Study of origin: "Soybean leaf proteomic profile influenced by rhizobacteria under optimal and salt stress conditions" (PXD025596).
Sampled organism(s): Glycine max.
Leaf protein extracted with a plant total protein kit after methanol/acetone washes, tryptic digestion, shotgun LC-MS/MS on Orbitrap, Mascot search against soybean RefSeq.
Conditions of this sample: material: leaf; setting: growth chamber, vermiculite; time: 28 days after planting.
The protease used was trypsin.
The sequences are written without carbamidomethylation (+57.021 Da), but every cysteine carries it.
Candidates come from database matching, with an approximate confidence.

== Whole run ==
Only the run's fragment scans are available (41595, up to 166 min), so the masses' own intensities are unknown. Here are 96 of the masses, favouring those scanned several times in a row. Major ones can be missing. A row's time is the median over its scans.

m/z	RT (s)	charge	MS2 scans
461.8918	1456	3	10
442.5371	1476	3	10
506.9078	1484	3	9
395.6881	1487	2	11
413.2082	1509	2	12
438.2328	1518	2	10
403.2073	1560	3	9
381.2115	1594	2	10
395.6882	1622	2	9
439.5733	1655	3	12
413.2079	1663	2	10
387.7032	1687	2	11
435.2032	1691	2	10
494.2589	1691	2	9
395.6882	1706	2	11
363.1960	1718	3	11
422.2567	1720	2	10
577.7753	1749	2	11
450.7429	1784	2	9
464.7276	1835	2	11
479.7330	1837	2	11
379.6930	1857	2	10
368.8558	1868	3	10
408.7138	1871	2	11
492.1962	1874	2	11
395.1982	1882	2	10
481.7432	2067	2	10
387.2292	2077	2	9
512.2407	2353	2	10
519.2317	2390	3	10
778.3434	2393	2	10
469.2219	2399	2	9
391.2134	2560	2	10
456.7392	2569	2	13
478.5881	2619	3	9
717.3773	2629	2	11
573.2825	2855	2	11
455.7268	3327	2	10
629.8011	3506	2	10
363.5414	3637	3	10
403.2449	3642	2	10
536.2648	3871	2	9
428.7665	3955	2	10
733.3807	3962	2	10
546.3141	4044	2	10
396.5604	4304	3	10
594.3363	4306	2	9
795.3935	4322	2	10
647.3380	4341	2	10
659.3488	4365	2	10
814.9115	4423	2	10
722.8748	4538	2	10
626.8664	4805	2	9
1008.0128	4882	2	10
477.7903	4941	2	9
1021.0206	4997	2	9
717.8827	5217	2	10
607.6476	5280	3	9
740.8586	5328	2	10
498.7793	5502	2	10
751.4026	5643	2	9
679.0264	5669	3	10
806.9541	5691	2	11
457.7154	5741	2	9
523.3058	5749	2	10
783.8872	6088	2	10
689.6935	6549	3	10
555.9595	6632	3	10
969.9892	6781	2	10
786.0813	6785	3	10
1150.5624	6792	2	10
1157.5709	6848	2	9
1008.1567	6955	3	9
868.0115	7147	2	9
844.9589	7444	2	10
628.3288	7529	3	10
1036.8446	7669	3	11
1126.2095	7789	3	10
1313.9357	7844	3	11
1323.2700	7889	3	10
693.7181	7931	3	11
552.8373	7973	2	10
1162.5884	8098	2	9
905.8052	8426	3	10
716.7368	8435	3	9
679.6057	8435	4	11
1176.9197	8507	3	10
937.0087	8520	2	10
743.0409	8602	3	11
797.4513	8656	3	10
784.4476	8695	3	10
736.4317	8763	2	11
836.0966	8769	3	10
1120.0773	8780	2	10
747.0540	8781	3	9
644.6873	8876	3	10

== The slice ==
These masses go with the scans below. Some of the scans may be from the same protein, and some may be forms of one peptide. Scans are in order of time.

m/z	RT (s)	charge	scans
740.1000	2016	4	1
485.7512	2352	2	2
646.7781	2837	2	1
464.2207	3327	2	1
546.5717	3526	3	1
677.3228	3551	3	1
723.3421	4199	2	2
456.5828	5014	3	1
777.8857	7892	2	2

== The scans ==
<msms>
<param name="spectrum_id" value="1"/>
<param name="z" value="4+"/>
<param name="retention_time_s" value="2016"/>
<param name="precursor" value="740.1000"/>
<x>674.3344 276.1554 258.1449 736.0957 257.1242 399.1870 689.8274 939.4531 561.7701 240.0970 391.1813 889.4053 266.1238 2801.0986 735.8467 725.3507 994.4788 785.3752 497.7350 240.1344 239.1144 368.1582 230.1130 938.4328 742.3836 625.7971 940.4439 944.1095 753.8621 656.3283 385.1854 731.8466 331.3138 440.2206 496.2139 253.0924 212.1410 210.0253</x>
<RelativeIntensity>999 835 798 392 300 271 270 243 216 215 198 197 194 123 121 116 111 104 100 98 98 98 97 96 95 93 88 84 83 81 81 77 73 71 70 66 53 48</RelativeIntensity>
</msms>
Putative IDs: {"KTQQQQHDQQQQQQQQHQPSVDEK": "99%"}
Protein: Histone-binding protein RBBP4-like N-terminal domain-containing protein (GLYMA_15G169800, I1MH75)
Explained peaks:
  276.1554 y2
  391.1813 y3
  674.3344 y6
  939.4531 y8
  742.3836 b6
  440.2206 b7++
  994.4788 b8
  497.7350 b8++
  561.7701 b9++
  625.7971 b10++
  689.8274 b11++
  753.8621 b12++
  258.1449 y2-H2O
  656.3283 y6-H2O
  785.3752 y7-NH3
  212.1410 b2-H2O
  725.3507 b6-NH3
  735.8467 parent-NH3++++
  230.1130 internal TQ
  253.0924 internal HD
  257.1242 internal QQ
  266.1238 internal QH
  385.1854 internal QQQ
  399.1870 internal PSVD
  736.0957 parent-NH3++++ M+1

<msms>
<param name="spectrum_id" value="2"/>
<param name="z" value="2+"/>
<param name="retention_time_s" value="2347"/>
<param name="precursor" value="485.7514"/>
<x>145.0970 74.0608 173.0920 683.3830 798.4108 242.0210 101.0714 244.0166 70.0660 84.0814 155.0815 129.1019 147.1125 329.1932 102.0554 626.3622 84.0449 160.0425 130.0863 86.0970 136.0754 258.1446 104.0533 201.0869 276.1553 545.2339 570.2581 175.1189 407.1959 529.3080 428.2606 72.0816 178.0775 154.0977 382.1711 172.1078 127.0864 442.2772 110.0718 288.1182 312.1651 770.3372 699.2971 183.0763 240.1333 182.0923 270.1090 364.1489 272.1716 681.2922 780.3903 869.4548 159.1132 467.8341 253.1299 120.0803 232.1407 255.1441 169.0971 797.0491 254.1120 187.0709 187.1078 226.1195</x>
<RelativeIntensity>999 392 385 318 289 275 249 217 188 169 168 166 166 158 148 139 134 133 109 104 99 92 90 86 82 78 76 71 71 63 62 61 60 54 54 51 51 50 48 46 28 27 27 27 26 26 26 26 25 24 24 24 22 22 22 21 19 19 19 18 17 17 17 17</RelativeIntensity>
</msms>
Putative IDs: {"TADGPTVGPR": "99%"}
Protein: Histone-binding protein RBBP4-like N-terminal domain-containing protein (GLYMA_15G169800, I1MH75)
Explained peaks:
  175.1189 y1
  272.1716 y2
  329.1932 y3
  428.2606 y4
  529.3080 y5
  626.3622 y6
  683.3830 y7
  798.4108 y8
  869.4548 y9
  173.0920 b2
  288.1182 b3
  255.1441 y2-NH3
  312.1651 y3-NH3
  155.0815 b2-H2O
  270.1090 b3-H2O
  74.0608 a1
  145.0970 a2
  187.0709 internal AD
  240.1333 internal TVG-H2O
  258.1446 internal TVG
  70.0660 Imm-P
  72.0816 Imm-V

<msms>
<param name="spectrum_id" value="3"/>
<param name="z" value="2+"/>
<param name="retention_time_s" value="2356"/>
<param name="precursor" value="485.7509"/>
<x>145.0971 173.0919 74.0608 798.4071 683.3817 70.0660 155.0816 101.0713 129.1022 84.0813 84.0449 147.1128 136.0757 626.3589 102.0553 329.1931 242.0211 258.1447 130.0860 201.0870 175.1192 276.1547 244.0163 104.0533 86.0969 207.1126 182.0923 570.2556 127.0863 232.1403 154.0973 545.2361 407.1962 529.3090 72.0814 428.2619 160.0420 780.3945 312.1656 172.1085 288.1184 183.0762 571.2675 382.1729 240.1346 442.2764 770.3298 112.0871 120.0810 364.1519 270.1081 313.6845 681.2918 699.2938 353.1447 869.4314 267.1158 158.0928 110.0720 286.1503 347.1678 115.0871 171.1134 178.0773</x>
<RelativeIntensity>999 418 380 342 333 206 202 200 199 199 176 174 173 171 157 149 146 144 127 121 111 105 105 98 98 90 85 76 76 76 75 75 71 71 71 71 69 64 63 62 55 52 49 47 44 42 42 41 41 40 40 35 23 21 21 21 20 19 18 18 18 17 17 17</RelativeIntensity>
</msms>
The same precursor as scan 2 and at about the same time. Shared peaks include scan 2's b3, y1, y3, y4, y5, y6, y7 and y8.
Putative IDs: {"TADGPTVGPR": "99%"}
Protein: Histone-binding protein RBBP4-like N-terminal domain-containing protein (GLYMA_15G169800, I1MH75)
Explained peaks:
  175.1192 y1
  329.1931 y3
  428.2619 y4
  529.3090 y5
  626.3589 y6
  313.6845 y6++
  683.3817 y7
  798.4071 y8
  173.0919 b2
  288.1184 b3
  158.0928 y1-NH3
  312.1656 y3-NH3
  780.3945 y8-H2O
  155.0816 b2-H2O
  270.1081 b3-H2O
  74.0608 a1
  145.0971 a2
  240.1346 internal TVG-H2O
  258.1447 internal TVG
  70.0660 Imm-P
  72.0814 Imm-V
  112.0871 Imm-R-NH3

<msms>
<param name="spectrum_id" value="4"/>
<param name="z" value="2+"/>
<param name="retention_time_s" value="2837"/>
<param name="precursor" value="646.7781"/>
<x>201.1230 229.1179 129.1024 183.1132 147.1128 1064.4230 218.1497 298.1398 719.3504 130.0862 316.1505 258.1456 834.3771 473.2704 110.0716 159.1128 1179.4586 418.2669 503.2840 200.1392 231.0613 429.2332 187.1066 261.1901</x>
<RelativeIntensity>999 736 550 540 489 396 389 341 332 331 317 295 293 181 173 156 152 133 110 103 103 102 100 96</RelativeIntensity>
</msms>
Putative IDs: {"LDDDDTDNIEK": "99%"}
Protein: Protein ROOT HAIR DEFECTIVE 3 homolog (LOC100780006, I1KUU5)
Explained peaks:
  147.1128 y1
  503.2840 y4
  719.3504 y6
  834.3771 y7
  1064.4230 y9
  1179.4586 y10
  229.1179 b2
  129.1024 y1-H2O
  130.0862 y1-NH3
  258.1456 y2-H2O
  201.1230 a2
  316.1505 a3
  231.0613 internal DD

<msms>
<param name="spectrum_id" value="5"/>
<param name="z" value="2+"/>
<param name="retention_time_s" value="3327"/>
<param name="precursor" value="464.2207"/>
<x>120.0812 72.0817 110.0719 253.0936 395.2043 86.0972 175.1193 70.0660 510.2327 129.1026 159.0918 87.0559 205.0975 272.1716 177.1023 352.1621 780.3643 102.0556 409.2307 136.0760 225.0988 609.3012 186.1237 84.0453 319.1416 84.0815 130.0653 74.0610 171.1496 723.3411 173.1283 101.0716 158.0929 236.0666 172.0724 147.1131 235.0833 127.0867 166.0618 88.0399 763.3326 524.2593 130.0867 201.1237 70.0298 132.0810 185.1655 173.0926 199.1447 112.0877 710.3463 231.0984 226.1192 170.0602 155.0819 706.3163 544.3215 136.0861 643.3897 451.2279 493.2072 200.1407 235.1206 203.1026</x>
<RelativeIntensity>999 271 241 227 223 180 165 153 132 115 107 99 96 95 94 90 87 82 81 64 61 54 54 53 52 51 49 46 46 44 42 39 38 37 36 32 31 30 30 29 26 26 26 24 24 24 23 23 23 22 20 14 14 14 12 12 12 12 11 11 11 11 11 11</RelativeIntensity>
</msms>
Putative IDs: {"FGNVDGYR": "99%"}
Protein: Uncharacterized protein (LOC100780288, I1K5D4)
Explained peaks:
  175.1193 y1
  395.2043 y3
  510.2327 y4
  609.3012 y5
  723.3411 y6
  780.3643 y7
  205.0975 b2
  319.1416 b3
  158.0929 y1-NH3
  493.2072 y4-NH3
  706.3163 y6-NH3
  763.3326 y7-NH3
  177.1023 a2
  172.0724 internal GN
  72.0817 Imm-V
  87.0559 Imm-N
  88.0399 Imm-D
  112.0877 Imm-R-NH3
  120.0812 Imm-F
  136.0760 Imm-Y

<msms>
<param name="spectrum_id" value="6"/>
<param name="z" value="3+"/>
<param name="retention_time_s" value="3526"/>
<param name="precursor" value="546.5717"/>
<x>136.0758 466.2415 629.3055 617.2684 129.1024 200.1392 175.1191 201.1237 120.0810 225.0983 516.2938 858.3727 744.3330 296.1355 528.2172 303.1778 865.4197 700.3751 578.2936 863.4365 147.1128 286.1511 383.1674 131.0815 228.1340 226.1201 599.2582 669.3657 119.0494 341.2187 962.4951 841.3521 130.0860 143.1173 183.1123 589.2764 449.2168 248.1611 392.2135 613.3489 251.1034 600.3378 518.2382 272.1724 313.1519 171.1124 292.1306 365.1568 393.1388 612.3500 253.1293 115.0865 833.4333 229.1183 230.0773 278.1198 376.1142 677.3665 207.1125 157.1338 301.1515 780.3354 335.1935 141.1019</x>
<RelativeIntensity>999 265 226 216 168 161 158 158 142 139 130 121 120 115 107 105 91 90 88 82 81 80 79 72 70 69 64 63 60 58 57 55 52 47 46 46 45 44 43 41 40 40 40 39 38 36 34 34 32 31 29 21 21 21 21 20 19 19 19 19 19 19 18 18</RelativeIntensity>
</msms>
Putative IDs: {"SHASYAYNDYYQR": "99%"}
Protein: glucan endo-1,3-beta-D-glucosidase (LOC100784409, I1K3W5)
Explained peaks:
  175.1191 y1
  303.1778 y2
  466.2415 y3
  629.3055 y4
  744.3330 y5
  858.3727 y6
  225.0983 b2
  296.1355 b3
  383.1674 b4
  617.2684 b6
  780.3354 b7
  286.1511 y2-NH3
  449.2168 y3-NH3
  841.3521 y6-NH3
  365.1568 b4-H2O
  528.2172 b5-H2O
  599.2582 b6-H2O
  589.2764 a6
  230.0773 internal ND
  251.1034 internal SY
  292.1306 internal YQ
  393.1388 internal YND
  136.0758 Imm-Y
Probable co-eluting peptide: KGDLVWGSTK [z=2] - y1 147.1128, y2 248.1611, b3 301.1515, y3 335.1935, y4 392.2135, y5 578.2936, y6 677.3665, y9 962.4951

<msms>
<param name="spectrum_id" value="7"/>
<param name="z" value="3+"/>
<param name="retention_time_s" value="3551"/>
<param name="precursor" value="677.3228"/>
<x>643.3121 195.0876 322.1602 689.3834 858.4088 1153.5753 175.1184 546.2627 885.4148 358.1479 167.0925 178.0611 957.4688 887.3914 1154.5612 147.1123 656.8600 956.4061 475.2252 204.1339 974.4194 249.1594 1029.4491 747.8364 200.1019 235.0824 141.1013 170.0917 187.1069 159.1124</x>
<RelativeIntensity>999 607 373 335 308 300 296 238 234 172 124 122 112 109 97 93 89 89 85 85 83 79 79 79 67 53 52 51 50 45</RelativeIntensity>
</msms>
Putative IDs: {"VSSPYHSESVVGGTPAANDR": "90%"}
Protein: AD domain-containing protein (LOC100499950, I1KXJ7)
Explained peaks:
  175.1184 y1
  475.2252 y4
  546.2627 y5
  643.3121 y6
  322.1602 y6++
  858.4088 y9
  957.4688 y10
  187.1069 b2
  887.3914 b8
  974.4194 b9
  956.4061 b9-H2O
  159.1124 a2

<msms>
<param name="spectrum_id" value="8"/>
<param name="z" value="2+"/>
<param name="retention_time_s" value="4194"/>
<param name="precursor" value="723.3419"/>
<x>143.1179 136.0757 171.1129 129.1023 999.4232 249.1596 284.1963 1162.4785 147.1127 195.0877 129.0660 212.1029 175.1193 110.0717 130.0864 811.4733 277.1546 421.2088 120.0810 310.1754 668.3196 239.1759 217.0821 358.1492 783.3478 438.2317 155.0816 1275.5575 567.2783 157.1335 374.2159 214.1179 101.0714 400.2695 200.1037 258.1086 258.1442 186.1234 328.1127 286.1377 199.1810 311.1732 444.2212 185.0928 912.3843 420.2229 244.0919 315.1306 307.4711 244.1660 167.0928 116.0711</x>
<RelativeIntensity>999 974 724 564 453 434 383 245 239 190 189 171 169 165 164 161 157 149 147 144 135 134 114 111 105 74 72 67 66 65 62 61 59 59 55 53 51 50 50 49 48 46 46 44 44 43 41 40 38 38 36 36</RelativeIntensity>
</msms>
Putative IDs: {"GILYSEDTEQYK": "99%"}
Protein: Protein DETOXIFICATION (EDS5, D6BM32)
Explained peaks:
  147.1127 y1
  310.1754 y2
  438.2317 y3
  567.2783 y4
  668.3196 y5
  783.3478 y6
  912.3843 y7
  999.4232 y8
  1162.4785 y9
  1275.5575 y10
  171.1129 b2
  284.1963 b3
  129.1023 y1-H2O
  130.0864 y1-NH3
  420.2229 y3-H2O
  421.2088 y3-NH3
  143.1179 a2
  217.0821 internal SE
  249.1596 internal LY-CO
  258.1086 internal EQ
  277.1546 internal LY
  101.0714 Imm-Q
  136.0757 Imm-Y

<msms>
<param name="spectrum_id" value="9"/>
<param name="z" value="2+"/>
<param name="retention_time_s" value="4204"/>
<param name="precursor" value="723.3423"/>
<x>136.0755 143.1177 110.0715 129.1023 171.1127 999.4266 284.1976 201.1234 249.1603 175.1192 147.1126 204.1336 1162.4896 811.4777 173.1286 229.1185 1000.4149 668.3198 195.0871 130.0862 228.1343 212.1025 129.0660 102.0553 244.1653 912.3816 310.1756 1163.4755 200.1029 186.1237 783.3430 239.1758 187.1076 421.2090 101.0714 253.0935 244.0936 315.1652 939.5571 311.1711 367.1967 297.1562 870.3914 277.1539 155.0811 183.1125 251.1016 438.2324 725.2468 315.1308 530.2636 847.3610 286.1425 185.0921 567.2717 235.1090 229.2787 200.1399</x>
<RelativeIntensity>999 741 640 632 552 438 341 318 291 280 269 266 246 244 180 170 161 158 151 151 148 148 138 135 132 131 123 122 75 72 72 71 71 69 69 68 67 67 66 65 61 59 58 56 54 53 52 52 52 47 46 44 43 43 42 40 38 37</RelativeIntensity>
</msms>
The same precursor as scan 8 and at about the same time. Recurring here: that scan's y2, y3, y4, y5, y6, y7, y8 and y9.
Putative IDs: {"GILYSEDTEQYK": "99%"}
Protein: Protein DETOXIFICATION (EDS5, D6BM32)
Explained peaks:
  147.1126 y1
  310.1756 y2
  438.2324 y3
  567.2717 y4
  668.3198 y5
  783.3430 y6
  912.3816 y7
  999.4266 y8
  1162.4896 y9
  171.1127 b2
  284.1976 b3
  129.1023 y1-H2O
  130.0862 y1-NH3
  421.2090 y3-NH3
  143.1177 a2
  249.1603 internal LY-CO
  251.1016 internal YS
  277.1539 internal LY
  101.0714 Imm-Q
  102.0553 Imm-E
  136.0755 Imm-Y

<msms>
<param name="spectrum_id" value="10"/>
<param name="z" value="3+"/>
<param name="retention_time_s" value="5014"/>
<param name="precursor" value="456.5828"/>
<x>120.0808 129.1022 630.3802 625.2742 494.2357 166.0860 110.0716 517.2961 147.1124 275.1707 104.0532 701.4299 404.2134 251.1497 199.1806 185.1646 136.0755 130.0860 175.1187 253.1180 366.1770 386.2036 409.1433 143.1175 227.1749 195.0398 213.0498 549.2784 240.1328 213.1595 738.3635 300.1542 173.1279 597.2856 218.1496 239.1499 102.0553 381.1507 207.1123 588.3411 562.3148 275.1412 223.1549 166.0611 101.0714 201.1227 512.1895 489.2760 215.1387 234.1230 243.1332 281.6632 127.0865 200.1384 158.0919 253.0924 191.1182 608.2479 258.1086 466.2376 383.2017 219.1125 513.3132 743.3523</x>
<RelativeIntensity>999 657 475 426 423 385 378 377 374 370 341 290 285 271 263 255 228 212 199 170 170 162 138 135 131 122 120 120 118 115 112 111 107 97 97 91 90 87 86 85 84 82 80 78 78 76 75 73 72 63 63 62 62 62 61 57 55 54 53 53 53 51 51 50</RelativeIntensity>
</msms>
Putative IDs: {"IHDQMILLEGAK": "99%"}
Protein: Uncharacterized protein (LOC100780154, I1KJT5)
Explained peaks:
  147.1124 y1
  218.1496 y2
  275.1707 y3
  404.2134 y4
  517.2961 y5
  630.3802 y6
  251.1497 b2
  366.1770 b3
  494.2357 b4
  625.2742 b5
  738.3635 b6
  129.1022 y1-H2O
  130.0860 y1-NH3
  200.1384 y2-H2O
  201.1227 y2-NH3
  386.2036 y4-H2O
  608.2479 b5-NH3
  223.1549 a2
  466.2376 a4
  199.1806 internal IL-CO
  215.1387 internal LE-CO
  227.1749 internal IL
  243.1332 internal LE
  253.0924 internal HD
  258.1086 internal EGA
  300.1542 internal LEG
  381.1507 internal HDQ
  512.1895 internal HDQM
  101.0714 Imm-Q
  102.0553 Imm-E
  104.0532 Imm-M
  110.0716 Imm-H

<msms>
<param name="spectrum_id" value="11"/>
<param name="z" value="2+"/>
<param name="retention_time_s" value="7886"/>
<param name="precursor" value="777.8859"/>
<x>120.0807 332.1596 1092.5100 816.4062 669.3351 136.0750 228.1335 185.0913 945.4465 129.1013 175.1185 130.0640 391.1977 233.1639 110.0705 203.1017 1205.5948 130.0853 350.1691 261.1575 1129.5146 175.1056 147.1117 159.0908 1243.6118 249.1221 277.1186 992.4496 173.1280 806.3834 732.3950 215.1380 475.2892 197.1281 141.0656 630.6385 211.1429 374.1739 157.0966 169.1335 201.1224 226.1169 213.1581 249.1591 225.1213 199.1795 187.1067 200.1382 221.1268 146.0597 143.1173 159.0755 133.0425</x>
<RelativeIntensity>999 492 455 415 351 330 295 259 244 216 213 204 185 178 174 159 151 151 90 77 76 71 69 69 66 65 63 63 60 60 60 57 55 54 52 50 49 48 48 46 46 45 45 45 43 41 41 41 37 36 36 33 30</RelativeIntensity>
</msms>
Putative IDs: {"TTFLFEFPFYSR": "99%"}
Protein: Uncharacterized protein (LOC100780288, I1K5D4)
Explained peaks:
  175.1185 y1
  669.3351 y5
  816.4062 y6
  945.4465 y7
  1092.5100 y8
  1205.5948 y9
  203.1017 b2
  350.1691 b3
  185.0913 b2-H2O
  332.1596 b3-H2O
  175.1056 a2
  221.1268 internal TF-CO
  233.1639 internal FL-CO
  249.1221 internal TF
  261.1575 internal FL
  277.1186 internal FE
  120.0807 Imm-F
  136.0750 Imm-Y

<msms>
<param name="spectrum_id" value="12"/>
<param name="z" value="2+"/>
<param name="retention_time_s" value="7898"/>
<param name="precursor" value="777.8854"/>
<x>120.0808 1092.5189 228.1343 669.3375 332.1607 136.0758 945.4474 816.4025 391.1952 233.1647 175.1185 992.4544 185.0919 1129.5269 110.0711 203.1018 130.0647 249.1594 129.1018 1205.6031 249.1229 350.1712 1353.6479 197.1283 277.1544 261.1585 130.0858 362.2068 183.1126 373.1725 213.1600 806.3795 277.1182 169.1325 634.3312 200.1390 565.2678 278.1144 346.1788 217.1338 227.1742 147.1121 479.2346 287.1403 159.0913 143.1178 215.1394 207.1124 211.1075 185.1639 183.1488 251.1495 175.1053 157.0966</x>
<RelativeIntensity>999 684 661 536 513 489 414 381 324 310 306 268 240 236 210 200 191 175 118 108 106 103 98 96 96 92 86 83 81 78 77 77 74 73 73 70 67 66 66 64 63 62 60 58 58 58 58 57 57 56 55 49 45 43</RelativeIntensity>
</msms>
Same precursor as scan 11 and at about the same time. Shared peaks include scan 11's b2, b3, y1, y5, y6, y7, y8 and y9.
Putative IDs: {"TTFLFEFPFYSR": "99%"}
Protein: Uncharacterized protein (LOC100780288, I1K5D4)
Explained peaks:
  175.1185 y1
  669.3375 y5
  816.4025 y6
  945.4474 y7
  1092.5189 y8
  1205.6031 y9
  203.1018 b2
  350.1712 b3
  185.0919 b2-H2O
  332.1607 b3-H2O
  175.1053 a2
  233.1647 internal FL-CO
  249.1229 internal TF
  261.1585 internal FL
  277.1182 internal FE
  362.2068 internal TFL
  120.0808 Imm-F
  136.0758 Imm-Y

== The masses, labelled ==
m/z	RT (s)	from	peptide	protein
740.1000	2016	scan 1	KTQQQQHDQQQQQQQQHQPSVDEK	Histone-binding protein RBBP4-like N-terminal domain-containing protein (I1MH75)
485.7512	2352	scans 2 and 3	TADGPTVGPR	Histone-binding protein RBBP4-like N-terminal domain-containing protein (I1MH75)
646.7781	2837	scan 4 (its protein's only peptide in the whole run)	LDDDDTDNIEK	Protein ROOT HAIR DEFECTIVE 3 homolog (I1KUU5) (rests on one peptide)
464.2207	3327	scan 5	FGNVDGYR	Uncharacterized protein (I1K5D4)
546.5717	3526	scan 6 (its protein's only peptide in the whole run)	SHASYAYNDYYQR	glucan endo-1,3-beta-D-glucosidase (I1K3W5) (rests on one peptide)
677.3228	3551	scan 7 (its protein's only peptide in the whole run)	VSSPYHSESVVGGTPAANDR	AD domain-containing protein (I1KXJ7) (rests on one peptide)
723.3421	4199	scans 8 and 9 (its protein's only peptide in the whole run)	GILYSEDTEQYK	EDS5 (rests on one peptide)
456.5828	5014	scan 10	IHDQMILLEGAK	Uncharacterized protein (I1KJT5)
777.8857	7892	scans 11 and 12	TTFLFEFPFYSR	Uncharacterized protein (I1K5D4)

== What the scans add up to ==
- Scans 1, 2 and 3: 2 peptides of Histone-binding protein RBBP4-like N-terminal domain-containing protein (GLYMA_15G169800, I1MH75). These scans cover residues 36-59 and 272-281 of its 508 residues.
- Scans 5, 11 and 12: 2 peptides of Uncharacterized protein (LOC100780288, I1K5D4). These scans cover residues 239-246 and 272-283 of its 306 residues.